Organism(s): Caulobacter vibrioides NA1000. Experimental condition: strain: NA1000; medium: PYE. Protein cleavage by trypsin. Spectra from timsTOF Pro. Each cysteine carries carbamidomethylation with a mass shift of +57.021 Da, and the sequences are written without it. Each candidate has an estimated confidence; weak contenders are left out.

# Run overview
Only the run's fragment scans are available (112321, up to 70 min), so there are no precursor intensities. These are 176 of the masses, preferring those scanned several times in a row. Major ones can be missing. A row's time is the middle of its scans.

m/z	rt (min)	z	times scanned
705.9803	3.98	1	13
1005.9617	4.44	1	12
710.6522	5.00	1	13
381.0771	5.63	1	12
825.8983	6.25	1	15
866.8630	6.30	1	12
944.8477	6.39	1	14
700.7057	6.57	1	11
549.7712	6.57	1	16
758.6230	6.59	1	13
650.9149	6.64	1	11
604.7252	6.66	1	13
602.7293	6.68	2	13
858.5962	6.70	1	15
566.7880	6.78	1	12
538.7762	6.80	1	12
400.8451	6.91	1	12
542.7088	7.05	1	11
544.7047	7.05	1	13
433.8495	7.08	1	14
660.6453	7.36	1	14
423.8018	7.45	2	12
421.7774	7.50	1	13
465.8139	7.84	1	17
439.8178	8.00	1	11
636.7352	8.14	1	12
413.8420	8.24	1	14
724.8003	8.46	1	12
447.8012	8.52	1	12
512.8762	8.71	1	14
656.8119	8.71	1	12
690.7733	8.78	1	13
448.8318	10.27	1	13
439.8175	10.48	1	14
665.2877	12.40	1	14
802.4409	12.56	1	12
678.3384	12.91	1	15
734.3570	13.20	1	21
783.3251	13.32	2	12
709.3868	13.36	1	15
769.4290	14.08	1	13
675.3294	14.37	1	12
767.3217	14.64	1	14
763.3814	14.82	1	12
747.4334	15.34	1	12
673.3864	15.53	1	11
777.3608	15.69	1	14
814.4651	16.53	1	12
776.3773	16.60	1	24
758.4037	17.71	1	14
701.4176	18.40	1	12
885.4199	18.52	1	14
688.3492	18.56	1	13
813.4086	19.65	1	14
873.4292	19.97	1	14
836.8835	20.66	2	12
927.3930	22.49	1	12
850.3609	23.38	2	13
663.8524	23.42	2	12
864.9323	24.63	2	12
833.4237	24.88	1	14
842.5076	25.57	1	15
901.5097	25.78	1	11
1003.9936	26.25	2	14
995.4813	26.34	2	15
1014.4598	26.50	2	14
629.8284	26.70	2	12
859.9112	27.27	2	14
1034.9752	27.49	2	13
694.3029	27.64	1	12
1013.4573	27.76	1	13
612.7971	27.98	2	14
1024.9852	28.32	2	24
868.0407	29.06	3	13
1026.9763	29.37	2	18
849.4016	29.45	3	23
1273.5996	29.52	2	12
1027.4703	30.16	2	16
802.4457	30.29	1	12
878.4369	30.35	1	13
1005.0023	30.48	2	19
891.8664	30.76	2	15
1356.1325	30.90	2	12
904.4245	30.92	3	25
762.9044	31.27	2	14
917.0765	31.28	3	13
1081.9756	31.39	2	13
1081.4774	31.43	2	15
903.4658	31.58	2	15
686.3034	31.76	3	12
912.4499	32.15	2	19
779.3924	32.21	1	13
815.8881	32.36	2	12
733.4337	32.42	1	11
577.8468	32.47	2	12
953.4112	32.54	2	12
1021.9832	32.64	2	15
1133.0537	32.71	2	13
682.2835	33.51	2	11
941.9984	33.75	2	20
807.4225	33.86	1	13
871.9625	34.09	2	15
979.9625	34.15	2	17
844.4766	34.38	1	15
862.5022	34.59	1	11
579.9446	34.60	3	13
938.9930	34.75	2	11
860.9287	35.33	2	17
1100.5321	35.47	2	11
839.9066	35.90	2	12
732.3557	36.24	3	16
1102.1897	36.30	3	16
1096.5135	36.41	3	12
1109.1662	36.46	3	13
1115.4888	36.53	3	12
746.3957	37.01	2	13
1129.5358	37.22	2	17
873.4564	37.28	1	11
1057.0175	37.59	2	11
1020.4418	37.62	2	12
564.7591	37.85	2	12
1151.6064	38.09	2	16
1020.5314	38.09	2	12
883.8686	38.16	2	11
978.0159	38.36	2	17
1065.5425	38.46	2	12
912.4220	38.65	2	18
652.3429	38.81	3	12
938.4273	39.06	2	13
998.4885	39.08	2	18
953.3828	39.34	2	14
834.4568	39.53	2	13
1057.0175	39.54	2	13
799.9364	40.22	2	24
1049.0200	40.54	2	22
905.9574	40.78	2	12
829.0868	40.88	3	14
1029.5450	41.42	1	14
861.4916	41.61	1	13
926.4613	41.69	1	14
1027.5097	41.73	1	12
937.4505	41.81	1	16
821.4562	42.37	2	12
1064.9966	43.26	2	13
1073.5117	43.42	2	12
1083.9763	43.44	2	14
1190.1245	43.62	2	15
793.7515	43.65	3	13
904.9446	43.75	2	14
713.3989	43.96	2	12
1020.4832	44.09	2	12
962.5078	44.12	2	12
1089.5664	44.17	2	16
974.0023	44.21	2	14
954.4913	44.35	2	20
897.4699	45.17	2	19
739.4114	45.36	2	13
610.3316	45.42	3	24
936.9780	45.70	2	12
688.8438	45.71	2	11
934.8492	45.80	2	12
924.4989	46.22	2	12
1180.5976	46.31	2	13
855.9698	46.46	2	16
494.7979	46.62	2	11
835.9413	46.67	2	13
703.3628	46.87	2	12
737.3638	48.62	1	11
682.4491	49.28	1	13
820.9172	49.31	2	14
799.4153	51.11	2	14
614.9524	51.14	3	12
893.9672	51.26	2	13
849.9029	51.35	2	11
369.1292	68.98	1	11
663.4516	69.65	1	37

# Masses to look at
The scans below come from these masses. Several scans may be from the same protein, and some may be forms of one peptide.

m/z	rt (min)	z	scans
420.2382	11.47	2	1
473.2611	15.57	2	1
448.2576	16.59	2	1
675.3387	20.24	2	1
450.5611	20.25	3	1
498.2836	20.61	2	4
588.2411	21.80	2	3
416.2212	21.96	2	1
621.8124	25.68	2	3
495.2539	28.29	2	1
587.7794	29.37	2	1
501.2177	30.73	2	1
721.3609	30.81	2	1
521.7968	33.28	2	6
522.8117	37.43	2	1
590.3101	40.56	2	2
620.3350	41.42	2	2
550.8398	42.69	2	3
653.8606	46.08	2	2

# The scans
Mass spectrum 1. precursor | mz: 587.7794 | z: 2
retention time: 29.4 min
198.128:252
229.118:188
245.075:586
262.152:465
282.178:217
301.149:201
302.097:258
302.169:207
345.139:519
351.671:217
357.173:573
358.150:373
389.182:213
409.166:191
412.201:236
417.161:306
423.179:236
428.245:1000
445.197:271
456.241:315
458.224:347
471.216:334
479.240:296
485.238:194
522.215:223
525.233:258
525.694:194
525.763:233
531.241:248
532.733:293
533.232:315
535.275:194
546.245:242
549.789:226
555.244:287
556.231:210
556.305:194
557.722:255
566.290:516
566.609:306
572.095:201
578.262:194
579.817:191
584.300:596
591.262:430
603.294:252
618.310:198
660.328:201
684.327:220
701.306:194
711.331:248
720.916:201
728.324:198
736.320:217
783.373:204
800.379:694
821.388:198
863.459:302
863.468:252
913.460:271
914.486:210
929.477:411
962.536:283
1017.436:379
Peptide call: GALDVGASEINE (favoured, 75%)
Protein: NADP-dependent malic enzyme (CCNA_02704, A0A0H3CCV7), if the peptide is right
Annotated peaks: {"800.379": "b9", "584.300": "b7", "245.075": "y2-NH3", "357.173": "b4", "345.139": "internal GASE", "566.290": "b7-H2O", "591.262": "y5", "456.241": "b5", "913.460": "b10", "556.305": "a7", "701.306": "y7-H2O"}

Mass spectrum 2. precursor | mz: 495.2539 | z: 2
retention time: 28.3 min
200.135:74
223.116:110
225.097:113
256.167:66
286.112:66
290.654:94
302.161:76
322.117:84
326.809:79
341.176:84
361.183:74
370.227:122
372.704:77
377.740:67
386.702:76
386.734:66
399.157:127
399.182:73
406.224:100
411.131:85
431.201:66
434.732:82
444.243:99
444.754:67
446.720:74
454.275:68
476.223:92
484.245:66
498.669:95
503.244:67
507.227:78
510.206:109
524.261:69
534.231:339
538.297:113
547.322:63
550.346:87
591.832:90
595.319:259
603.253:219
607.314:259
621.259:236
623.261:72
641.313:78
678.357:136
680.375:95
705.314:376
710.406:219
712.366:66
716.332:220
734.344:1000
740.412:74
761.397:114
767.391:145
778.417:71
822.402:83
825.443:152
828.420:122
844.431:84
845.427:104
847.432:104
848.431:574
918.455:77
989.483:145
Peptide call: AALLSHSSFG (secure, 99%)
Protein: NADP-dependent malic enzyme (CCNA_02704, A0A0H3CCV7)
Annotated peaks: {"734.344": "y7", "534.231": "y5", "621.259": "y6", "716.332": "y7-H2O", "603.253": "y6-H2O", "767.391": "b8", "847.432": "y8", "680.375": "b7", "918.455": "y9", "256.167": "b3"}

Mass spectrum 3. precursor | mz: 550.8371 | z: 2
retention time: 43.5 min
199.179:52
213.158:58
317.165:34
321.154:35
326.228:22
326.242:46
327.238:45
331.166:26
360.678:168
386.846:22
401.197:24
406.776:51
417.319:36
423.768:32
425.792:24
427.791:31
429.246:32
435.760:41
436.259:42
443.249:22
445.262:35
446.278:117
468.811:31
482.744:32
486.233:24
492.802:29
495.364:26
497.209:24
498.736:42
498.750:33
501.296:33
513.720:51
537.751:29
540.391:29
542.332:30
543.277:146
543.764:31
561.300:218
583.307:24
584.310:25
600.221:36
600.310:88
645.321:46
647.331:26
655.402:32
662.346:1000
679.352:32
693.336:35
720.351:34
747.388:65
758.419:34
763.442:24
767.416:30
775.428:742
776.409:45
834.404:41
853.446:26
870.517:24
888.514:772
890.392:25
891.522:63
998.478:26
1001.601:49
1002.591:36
Peptide call: VLLLTDIASR (secure, 99%)
Protein: Cell shape-determining protein MreC (mreC, B8H610)
Annotated peaks: {"662.346": "y6", "888.514": "y8", "775.428": "y7", "561.300": "y5", "446.278": "y4", "213.158": "b2", "1001.601": "y9", "645.321": "y6-NH3", "326.242": "b3", "436.259": "y8-H2O^2+i", "435.760": "y8-H2O^2", "758.419": "y7-NH3", "501.296": "y9^2", "429.246": "y4-NH3", "655.402": "b6", "542.332": "precursor-NH3^2", "870.517": "y8-H2O", "443.249": "internal LLTD"}

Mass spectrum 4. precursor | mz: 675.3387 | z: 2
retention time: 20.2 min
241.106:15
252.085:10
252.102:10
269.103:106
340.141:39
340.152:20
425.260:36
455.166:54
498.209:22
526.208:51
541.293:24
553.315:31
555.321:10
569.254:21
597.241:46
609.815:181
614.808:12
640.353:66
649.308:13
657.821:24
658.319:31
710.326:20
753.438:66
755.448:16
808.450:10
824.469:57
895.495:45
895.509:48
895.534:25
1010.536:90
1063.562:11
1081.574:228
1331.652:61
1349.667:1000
Peptide call: MHADAALSQHLR (secure, 99%)
Protein: NADP-dependent malic enzyme (CCNA_02704, A0A0H3CCV7)
Annotated peaks: {"1349.667": "precursor", "1081.574": "y10", "609.815": "y11^2", "269.103": "b2", "1010.536": "y9", "753.438": "y6", "640.353": "y5", "824.469": "y7", "455.166": "b4", "526.208": "b5", "895.509": "y8", "597.241": "b6", "340.141": "b3", "425.260": "y3", "553.315": "y4", "541.293": "y10^2", "498.209": "a5", "710.326": "b7", "1063.562": "y10-H2O"}

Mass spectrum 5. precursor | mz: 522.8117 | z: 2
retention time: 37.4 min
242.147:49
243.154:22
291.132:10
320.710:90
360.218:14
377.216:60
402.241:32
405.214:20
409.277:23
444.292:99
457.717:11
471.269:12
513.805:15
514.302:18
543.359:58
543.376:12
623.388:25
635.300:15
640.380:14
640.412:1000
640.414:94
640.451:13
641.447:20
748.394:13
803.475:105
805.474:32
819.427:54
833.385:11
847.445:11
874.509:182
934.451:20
Peptide call: GLAYPVLVGR (secure, 99%)
Protein: NADP-dependent malic enzyme (CCNA_02704, A0A0H3CCV7)
Annotated peaks: {"874.509": "y8", "803.475": "y7", "444.292": "y4", "640.414": "y6", "320.710": "y6^2", "377.216": "a4", "543.359": "y5", "242.147": "b3", "402.241": "y7^2", "623.388": "y6-NH3", "409.277": "internal PVLV", "405.214": "b4", "514.302": "precursor-NH3^2", "513.805": "precursor-H2O^2"}

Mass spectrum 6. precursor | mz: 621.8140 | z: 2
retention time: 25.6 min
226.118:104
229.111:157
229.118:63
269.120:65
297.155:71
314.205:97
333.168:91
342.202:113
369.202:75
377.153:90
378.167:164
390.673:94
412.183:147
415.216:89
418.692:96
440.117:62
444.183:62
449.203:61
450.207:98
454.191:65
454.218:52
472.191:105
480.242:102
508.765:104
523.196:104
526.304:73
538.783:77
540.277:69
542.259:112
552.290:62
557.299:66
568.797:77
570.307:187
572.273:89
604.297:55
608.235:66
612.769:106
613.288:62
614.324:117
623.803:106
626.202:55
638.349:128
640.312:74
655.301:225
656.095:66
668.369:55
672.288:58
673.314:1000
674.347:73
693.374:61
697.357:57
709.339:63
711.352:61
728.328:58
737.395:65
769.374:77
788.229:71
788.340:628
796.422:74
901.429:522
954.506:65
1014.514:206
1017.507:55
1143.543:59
Peptide call: VEIIDPQADKD (secure, 99%)
Protein: NADP-dependent malic enzyme (CCNA_02704, A0A0H3CCV7)
Annotated peaks: {"673.314": "y6", "788.340": "y7", "901.429": "y8", "655.301": "y6-H2O", "1014.514": "y9", "570.307": "b5", "412.183": "internal DPQA", "342.202": "b3", "226.118": "internal PQ", "314.205": "a3", "572.273": "y10^2", "297.155": "internal PQA", "540.277": "internal PQADK", "229.118": "b2", "1143.543": "y10"}

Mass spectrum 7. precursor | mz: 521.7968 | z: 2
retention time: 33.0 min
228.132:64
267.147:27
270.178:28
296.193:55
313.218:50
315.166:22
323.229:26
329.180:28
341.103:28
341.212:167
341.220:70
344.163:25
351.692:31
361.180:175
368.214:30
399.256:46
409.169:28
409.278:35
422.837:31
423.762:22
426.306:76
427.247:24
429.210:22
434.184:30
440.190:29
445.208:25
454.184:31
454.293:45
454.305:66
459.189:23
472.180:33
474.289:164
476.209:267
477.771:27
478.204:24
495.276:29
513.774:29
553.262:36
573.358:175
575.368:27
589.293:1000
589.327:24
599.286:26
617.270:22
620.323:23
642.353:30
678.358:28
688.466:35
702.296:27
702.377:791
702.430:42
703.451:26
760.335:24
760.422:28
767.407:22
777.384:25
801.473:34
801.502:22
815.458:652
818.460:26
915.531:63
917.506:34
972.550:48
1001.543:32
Peptide call: AGVLIIDADR (secure, 99%)
Protein: Aspartyl/glutamyl-tRNA(Asn/Gln) amidotransferase subunit B (gatB, Q9A5L1)
Annotated peaks: {"589.293": "y5", "702.377": "y6", "815.458": "y7", "476.209": "y4", "361.180": "y3", "426.306": "a5", "341.220": "b4", "454.305": "b5", "228.132": "b3", "351.692": "y6^2", "270.178": "internal GVL", "477.771": "y9-NH3^2", "459.189": "y4-NH3"}

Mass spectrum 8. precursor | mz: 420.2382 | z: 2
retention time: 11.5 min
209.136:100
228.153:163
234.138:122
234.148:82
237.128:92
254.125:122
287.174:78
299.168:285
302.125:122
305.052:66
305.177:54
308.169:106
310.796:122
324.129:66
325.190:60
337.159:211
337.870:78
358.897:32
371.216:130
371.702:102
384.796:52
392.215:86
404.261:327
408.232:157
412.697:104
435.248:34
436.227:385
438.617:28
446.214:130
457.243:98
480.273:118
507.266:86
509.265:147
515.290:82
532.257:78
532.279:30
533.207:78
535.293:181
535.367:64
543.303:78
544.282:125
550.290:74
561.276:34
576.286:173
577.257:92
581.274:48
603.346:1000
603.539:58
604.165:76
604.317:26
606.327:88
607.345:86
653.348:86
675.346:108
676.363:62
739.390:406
Peptide call: VHAQVASK (probable, 95%)
Protein: Aspartyl/glutamyl-tRNA(Asn/Gln) amidotransferase subunit B (gatB, Q9A5L1)
Annotated peaks: {"603.346": "y6", "436.227": "b4", "299.168": "internal AQV", "337.159": "internal HAQ", "535.293": "b5", "408.232": "a4", "675.346": "b7-H2O", "308.169": "b3", "209.136": "a2", "237.128": "b2", "606.327": "b6", "234.148": "y2", "515.290": "y5-NH3", "287.174": "y3-H2O", "305.177": "y3"}

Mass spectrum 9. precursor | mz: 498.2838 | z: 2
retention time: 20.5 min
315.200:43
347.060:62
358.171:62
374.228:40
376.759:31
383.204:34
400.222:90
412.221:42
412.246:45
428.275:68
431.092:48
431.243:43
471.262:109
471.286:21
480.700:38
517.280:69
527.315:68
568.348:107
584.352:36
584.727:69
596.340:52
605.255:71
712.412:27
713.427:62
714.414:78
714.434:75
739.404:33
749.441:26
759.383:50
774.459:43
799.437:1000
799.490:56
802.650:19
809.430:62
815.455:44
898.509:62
Peptide call: PVSGAIAAPGR (secure, 99%)
Protein: Cell shape-determining protein MreC (mreC, B8H610)
Annotated peaks: {"799.437": "y9", "471.262": "y5", "568.348": "a7", "400.222": "y9^2", "898.509": "y10", "596.340": "b7", "412.221": "b5", "584.352": "y6", "383.204": "y4-NH3", "712.412": "y8"}

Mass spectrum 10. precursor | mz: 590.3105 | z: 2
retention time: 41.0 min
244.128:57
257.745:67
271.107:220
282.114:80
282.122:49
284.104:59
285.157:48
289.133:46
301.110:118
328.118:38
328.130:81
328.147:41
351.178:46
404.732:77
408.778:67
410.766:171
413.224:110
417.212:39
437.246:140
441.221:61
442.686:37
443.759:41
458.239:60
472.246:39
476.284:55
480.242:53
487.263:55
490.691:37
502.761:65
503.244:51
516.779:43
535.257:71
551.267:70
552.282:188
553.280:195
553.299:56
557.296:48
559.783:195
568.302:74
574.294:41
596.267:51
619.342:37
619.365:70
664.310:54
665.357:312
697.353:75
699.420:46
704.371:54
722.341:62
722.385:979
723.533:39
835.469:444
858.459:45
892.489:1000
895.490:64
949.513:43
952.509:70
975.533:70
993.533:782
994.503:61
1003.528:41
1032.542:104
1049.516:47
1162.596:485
Peptide call: WTGLGLDYVR (secure, 99%)
Protein: Cell shape-determining protein MreC (mreC, B8H610)
Annotated peaks: {"892.489": "y8", "722.385": "y6", "993.533": "y9", "835.469": "y7", "665.357": "y5", "552.282": "y4", "437.246": "y3", "535.257": "y4-NH3", "975.533": "y9-H2O", "458.239": "b4", "704.371": "y6-H2O"}

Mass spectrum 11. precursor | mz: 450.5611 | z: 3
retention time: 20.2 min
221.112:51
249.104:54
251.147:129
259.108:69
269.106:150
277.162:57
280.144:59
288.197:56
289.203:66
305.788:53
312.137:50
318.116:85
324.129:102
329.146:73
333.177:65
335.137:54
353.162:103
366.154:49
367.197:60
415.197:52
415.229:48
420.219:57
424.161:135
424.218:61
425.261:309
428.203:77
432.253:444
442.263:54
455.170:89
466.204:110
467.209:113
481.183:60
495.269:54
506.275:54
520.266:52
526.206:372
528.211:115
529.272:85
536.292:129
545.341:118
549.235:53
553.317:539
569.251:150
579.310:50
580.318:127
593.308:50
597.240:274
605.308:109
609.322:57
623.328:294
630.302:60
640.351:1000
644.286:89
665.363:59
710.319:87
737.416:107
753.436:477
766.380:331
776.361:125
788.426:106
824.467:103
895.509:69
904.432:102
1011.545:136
Same neutral mass as scan 4, at another charge and at about the same time. Shared peaks include scan 4's b5, b6, y3, y4, y5, y6, y7 and y8.
Peptide call: MHADAALSQHLR (secure, 99%)
Protein: NADP-dependent malic enzyme (CCNA_02704, A0A0H3CCV7)
Annotated peaks: {"640.351": "y5", "553.317": "y4", "753.436": "y6", "526.206": "b5", "425.261": "y3", "623.328": "y5-NH3", "597.240": "b6", "269.106": "b2", "569.251": "a6", "536.292": "y4-NH3", "824.467": "y7", "324.129": "internal HAD", "455.170": "b4", "329.146": "internal ADAA", "895.509": "y8", "277.162": "y4^2"}

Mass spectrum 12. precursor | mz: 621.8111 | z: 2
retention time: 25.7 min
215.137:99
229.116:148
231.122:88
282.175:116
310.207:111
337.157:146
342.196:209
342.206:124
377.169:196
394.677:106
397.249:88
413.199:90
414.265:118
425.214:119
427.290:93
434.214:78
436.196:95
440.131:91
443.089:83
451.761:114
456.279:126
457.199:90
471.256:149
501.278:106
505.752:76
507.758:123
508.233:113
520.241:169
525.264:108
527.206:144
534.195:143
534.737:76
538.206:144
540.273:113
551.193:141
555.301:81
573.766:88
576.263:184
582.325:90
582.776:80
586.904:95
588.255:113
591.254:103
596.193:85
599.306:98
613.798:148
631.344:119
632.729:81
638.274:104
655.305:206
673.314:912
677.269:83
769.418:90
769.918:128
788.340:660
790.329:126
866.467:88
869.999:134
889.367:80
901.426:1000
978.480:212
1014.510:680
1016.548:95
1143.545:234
The same precursor as scan 6 and at about the same time. Shared peaks include scan 6's b2, b3, y6, y7, y8, y9 and y10.
Peptide call: VEIIDPQADKD (secure, 99%)
Protein: NADP-dependent malic enzyme (CCNA_02704, A0A0H3CCV7)
Annotated peaks: {"901.426": "y8", "673.314": "y6", "1014.510": "y9", "788.340": "y7", "1143.545": "y10", "655.305": "y6-H2O", "377.169": "y3", "576.263": "y5", "229.116": "b2", "337.157": "y6^2", "342.206": "b3", "507.758": "y9^2", "394.677": "y7^2", "866.467": "b8", "555.301": "b10^2"}

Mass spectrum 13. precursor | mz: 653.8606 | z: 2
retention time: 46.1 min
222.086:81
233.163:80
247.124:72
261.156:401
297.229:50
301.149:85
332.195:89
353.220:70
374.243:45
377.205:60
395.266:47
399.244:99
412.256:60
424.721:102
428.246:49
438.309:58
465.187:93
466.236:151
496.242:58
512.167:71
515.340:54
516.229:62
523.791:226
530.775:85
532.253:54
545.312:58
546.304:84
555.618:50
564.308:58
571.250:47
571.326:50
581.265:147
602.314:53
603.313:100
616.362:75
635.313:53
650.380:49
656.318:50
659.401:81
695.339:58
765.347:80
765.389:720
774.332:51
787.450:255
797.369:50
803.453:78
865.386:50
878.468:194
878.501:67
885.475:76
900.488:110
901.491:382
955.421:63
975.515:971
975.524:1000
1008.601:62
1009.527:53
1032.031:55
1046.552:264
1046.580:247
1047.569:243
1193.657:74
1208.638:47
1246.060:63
Peptide call: LFAPLIADYQR (uncertain, 50%); alternatively LFAPIIADYQR (uncertain, 50%)
Protein: NADP-dependent malic enzyme (CCNA_02704, A0A0H3CCV7)
Annotated peaks for the leading candidate: {"975.524": "y8", "765.389": "y6", "261.156": "b2", "1046.552": "y9", "523.791": "y9^2", "878.468": "y7", "466.236": "y3", "581.265": "y4", "332.195": "b3", "233.163": "a2", "395.266": "internal APLI"}

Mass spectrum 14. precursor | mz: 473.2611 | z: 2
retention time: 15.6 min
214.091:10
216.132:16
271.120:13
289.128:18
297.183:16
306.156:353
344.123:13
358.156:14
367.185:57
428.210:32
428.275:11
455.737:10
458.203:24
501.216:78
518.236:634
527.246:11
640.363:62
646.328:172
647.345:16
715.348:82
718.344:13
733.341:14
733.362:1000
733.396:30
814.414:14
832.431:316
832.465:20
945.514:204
Peptide call: IVSKPDMR (secure, 99%)
Protein: Aspartyl/glutamyl-tRNA(Asn/Gln) amidotransferase subunit B (gatB, Q9A5L1)
Annotated peaks: {"733.362": "y6", "518.236": "y4", "306.156": "y2", "832.431": "y7", "945.514": "precursor", "646.328": "y5", "715.348": "y6-H2O", "640.363": "b6", "367.185": "y6^2", "428.210": "internal SKPD", "289.128": "y2-NH3", "216.132": "internal SK", "814.414": "y7-H2O", "344.123": "internal PDM"}

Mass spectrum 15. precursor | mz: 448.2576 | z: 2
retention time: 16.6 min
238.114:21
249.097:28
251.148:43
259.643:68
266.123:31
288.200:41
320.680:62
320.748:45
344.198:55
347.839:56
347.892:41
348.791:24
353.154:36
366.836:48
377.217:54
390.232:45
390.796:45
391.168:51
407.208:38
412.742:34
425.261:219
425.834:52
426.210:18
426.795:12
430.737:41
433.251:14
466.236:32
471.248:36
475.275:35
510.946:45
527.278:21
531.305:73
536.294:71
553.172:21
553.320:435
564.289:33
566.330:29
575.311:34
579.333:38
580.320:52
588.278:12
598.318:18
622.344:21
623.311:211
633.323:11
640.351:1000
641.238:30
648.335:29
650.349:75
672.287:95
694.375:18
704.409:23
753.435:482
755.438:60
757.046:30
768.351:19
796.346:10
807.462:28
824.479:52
Compared with scan 11, the neutral mass is about 454.16 Da lighter. Recurring here: scan 11's y3, y4, y5, y6 and y7.
Peptide call: AALSQHLR (secure, 99%)
Protein: NADP-dependent malic enzyme (CCNA_02704, A0A0H3CCV7)
Annotated peaks: {"640.351": "y5", "753.435": "y6", "553.320": "y4", "425.261": "y3", "536.294": "y4-NH3", "320.680": "y5^2", "377.217": "y6^2", "824.479": "y7", "251.148": "internal HL", "288.200": "y2", "353.154": "internal SQH", "471.248": "b5", "412.742": "y7^2", "466.236": "internal LSQH", "266.123": "internal QH", "807.462": "y7-NH3", "622.344": "y5-H2O"}

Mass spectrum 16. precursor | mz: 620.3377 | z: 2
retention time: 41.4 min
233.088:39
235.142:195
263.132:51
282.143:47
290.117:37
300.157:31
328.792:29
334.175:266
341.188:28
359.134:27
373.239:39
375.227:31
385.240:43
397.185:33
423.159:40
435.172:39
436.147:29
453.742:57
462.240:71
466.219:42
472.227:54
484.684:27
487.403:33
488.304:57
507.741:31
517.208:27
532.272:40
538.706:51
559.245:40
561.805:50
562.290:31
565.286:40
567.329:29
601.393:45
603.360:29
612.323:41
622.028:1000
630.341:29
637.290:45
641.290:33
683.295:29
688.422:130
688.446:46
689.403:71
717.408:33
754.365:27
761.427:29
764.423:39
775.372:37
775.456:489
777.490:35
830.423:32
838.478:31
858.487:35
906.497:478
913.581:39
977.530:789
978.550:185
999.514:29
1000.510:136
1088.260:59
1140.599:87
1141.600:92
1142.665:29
Peptide call: VYAMSSLILDK (secure, 99%)
Protein: NADP-dependent malic enzyme (CCNA_02704, A0A0H3CCV7)
Annotated peaks: {"977.530": "y9", "775.456": "y7", "906.497": "y8", "334.175": "b3", "235.142": "a2", "978.550": "b9", "688.422": "y6", "1141.600": "y10+i", "1140.599": "y10", "488.304": "y4", "561.805": "y10-H2O^2", "601.393": "y5", "290.117": "internal AMS", "375.227": "y3", "562.290": "y10-NH3^2"}

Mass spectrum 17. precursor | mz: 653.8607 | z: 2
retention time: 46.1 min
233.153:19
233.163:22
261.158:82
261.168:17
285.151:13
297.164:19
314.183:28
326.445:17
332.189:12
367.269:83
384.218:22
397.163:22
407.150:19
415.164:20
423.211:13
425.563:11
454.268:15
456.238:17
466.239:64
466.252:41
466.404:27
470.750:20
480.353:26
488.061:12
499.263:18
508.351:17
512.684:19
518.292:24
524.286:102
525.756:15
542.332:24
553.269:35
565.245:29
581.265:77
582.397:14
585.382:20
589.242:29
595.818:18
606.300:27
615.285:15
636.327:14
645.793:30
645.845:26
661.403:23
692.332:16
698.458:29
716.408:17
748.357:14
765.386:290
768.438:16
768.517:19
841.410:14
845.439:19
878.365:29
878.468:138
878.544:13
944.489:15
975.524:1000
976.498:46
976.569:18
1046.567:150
Peptide call: LFAPLIADYQR (uncertain, 50%); alternatively LFAPIIADYQR (uncertain, 50%)
Protein: NADP-dependent malic enzyme (CCNA_02704, A0A0H3CCV7)
Annotated peaks for the leading candidate: {"975.524": "y8", "765.386": "y6", "1046.567": "y9", "878.468": "y7", "261.158": "b2", "581.265": "y4", "466.239": "y3", "314.183": "b3-H2O", "542.332": "b5", "233.163": "a2", "748.357": "y6-NH3"}

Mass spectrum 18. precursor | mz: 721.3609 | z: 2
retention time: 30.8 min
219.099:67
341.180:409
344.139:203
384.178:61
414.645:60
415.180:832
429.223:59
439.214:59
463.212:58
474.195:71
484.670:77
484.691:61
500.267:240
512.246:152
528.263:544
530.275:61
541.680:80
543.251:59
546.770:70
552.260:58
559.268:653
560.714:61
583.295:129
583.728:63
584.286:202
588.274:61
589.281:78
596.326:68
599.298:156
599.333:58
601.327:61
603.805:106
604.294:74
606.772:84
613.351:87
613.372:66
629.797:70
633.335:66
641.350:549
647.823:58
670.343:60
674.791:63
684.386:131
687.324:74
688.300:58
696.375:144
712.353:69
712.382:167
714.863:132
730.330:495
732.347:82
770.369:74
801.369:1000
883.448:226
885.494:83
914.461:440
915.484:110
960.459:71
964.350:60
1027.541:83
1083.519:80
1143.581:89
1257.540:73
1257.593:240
Peptide call: AIDDLIAGNPDKAE (secure, 99%)
Protein: Aspartyl/glutamyl-tRNA(Asn/Gln) amidotransferase subunit B (gatB, Q9A5L1)
Annotated peaks: {"801.369": "y8", "415.180": "b4", "559.268": "y5", "641.350": "b6", "528.263": "b5", "730.330": "y7", "914.461": "y9", "341.180": "internal PDK", "500.267": "a5", "1257.593": "y12", "883.448": "b9", "712.382": "b7", "684.386": "a7", "603.805": "b12-NH3^2", "613.351": "a6", "1027.541": "y10", "712.353": "precursor-H2O^2", "219.099": "y2", "647.823": "b13^2"}

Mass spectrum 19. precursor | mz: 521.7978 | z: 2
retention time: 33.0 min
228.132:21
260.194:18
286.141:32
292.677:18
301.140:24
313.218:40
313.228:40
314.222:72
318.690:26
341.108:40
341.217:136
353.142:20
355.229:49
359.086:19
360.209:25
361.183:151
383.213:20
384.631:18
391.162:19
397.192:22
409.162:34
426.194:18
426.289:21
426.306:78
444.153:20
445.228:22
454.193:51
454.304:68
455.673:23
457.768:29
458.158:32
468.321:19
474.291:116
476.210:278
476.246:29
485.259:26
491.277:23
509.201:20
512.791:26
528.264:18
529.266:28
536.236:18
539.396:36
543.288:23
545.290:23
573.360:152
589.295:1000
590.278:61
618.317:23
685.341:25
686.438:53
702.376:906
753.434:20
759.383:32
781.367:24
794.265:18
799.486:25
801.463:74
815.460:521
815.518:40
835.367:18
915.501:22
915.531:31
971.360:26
The same precursor as scan 7 and at about the same time. Shared peaks include that scan's b3, b4, b5, y3, y4, y5, y6 and y7.
Peptide call: AGVLIIDADR (secure, 99%)
Protein: Aspartyl/glutamyl-tRNA(Asn/Gln) amidotransferase subunit B (gatB, Q9A5L1)
Annotated peaks: {"589.295": "y5", "702.376": "y6", "815.460": "y7", "476.210": "y4", "361.183": "y3", "341.217": "b4", "426.306": "a5", "454.304": "b5", "286.141": "y5-H2O^2", "457.768": "y8^2", "512.791": "precursor-H2O^2", "685.341": "y6-NH3", "228.132": "b3"}

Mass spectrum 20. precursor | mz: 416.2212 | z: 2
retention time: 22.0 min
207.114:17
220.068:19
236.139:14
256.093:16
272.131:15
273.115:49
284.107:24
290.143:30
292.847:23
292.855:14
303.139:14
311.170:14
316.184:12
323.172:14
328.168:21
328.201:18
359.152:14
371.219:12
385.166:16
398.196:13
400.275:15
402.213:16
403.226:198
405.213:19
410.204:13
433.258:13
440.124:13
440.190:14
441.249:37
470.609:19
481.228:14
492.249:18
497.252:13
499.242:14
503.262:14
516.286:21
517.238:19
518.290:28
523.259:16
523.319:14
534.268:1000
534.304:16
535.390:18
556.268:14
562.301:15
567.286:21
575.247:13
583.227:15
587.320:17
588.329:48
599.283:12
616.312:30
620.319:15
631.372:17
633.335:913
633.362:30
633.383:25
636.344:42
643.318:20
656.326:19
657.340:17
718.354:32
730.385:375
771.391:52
Peptide call: TPVMIDR (secure, 99%)
Protein: Cell shape-determining protein MreC (mreC, B8H610)
Annotated peaks: {"534.268": "y4", "633.335": "y5", "730.385": "y6", "403.226": "y3", "273.115": "y2-NH3", "441.249": "internal PVMI", "616.312": "y5-NH3", "290.143": "y2", "328.168": "internal PVM", "517.238": "y4-NH3", "272.131": "y2-H2O"}

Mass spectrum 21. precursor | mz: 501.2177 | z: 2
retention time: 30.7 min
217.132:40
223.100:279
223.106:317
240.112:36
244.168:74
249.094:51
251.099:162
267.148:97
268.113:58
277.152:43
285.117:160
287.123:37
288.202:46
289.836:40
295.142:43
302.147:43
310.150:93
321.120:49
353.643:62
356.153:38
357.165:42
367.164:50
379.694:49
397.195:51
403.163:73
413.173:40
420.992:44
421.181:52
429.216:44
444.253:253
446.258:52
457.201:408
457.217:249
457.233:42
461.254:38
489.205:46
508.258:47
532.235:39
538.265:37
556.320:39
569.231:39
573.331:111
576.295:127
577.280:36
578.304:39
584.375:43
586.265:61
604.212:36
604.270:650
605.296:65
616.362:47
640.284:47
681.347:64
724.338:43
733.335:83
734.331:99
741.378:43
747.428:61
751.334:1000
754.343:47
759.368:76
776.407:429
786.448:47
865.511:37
Peptide call: SYFFTAHE (secure, 99%)
Protein: Cell shape-determining protein MreC (mreC, B8H610)
Annotated peaks: {"751.334": "y6", "604.270": "y5", "457.201": "y4", "223.106": "a2", "457.217": "internal FTAH", "251.099": "b2", "285.117": "y2", "267.148": "internal FF-CO", "310.150": "internal TAH", "367.164": "y6-H2O^2", "295.142": "internal FF", "356.153": "y3"}

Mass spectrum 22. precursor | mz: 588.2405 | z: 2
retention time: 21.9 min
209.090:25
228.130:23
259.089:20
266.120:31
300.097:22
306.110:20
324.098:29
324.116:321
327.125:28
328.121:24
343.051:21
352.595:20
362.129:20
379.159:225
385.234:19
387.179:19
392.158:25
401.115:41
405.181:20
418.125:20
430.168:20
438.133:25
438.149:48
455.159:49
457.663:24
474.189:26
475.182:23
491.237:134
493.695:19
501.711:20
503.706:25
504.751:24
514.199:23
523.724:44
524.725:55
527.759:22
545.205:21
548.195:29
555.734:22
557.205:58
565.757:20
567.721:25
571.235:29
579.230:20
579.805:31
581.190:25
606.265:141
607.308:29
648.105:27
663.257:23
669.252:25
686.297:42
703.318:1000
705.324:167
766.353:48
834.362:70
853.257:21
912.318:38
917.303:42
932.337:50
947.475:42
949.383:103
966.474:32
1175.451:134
Peptide call: EPDMPDNMAR (secure, 99%)
Protein: NADP-dependent malic enzyme (CCNA_02704, A0A0H3CCV7)
Annotated peaks: {"703.318": "y6", "324.116": "b3-H2O", "606.265": "y5", "491.237": "y4", "949.383": "y8", "834.362": "y7", "455.159": "b4-H2O", "523.724": "y9^2", "686.297": "y6-NH3", "912.318": "b8-H2O", "209.090": "b2-H2O", "579.230": "precursor-H2O^2"}

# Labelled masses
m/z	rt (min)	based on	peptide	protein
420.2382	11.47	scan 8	VHAQVASK	gatB
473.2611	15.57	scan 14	IVSKPDMR	gatB
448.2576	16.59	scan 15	AALSQHLR	NADP-dependent malic enzyme (A0A0H3CCV7)
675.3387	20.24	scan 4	MHADAALSQHLR	NADP-dependent malic enzyme (A0A0H3CCV7)
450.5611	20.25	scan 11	MHADAALSQHLR	NADP-dependent malic enzyme (A0A0H3CCV7)
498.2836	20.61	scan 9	PVSGAIAAPGR	mreC
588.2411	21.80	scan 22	EPDMPDNMAR	NADP-dependent malic enzyme (A0A0H3CCV7)
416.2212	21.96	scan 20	TPVMIDR	mreC
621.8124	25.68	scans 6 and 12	VEIIDPQADKD	NADP-dependent malic enzyme (A0A0H3CCV7)
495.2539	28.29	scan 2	AALLSHSSFG	NADP-dependent malic enzyme (A0A0H3CCV7)
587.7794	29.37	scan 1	GALDVGASEINE (uncertain)	NADP-dependent malic enzyme (A0A0H3CCV7), if the peptide is right
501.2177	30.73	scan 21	SYFFTAHE	mreC
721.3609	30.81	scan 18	AIDDLIAGNPDKAE	gatB
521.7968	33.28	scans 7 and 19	AGVLIIDADR	gatB
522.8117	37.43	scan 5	GLAYPVLVGR	NADP-dependent malic enzyme (A0A0H3CCV7)
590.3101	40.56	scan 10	WTGLGLDYVR	mreC
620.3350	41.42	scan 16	VYAMSSLILDK	NADP-dependent malic enzyme (A0A0H3CCV7)
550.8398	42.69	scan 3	VLLLTDIASR	mreC
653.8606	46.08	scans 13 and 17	LFAPLIADYQR (I or L uncertain)	NADP-dependent malic enzyme (A0A0H3CCV7)

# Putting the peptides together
- Scans 2, 4, 5, 6, 11, 12, 13, 15, 16, 17 and 22: 8 peptides of NADP-dependent malic enzyme (CCNA_02704, A0A0H3CCV7). These scans cover residues 230-239, 465-474, 493-514, 578-588, 627-636 and 666-677 of its 758 residues. Scan 1 may belong here too.
- Scans 3, 9, 10, 20 and 21: 5 peptides of Cell shape-determining protein MreC (mreC, B8H610). These scans cover residues 60-88 and 183-199 of its 346 residues.
- Scans 7, 8, 14, 18 and 19: 4 peptides of Aspartyl/glutamyl-tRNA(Asn/Gln) amidotransferase subunit B (gatB, Q9A5L1). These scans cover residues 23-30, 166-173, 339-348 and 445-458 of its 498 residues.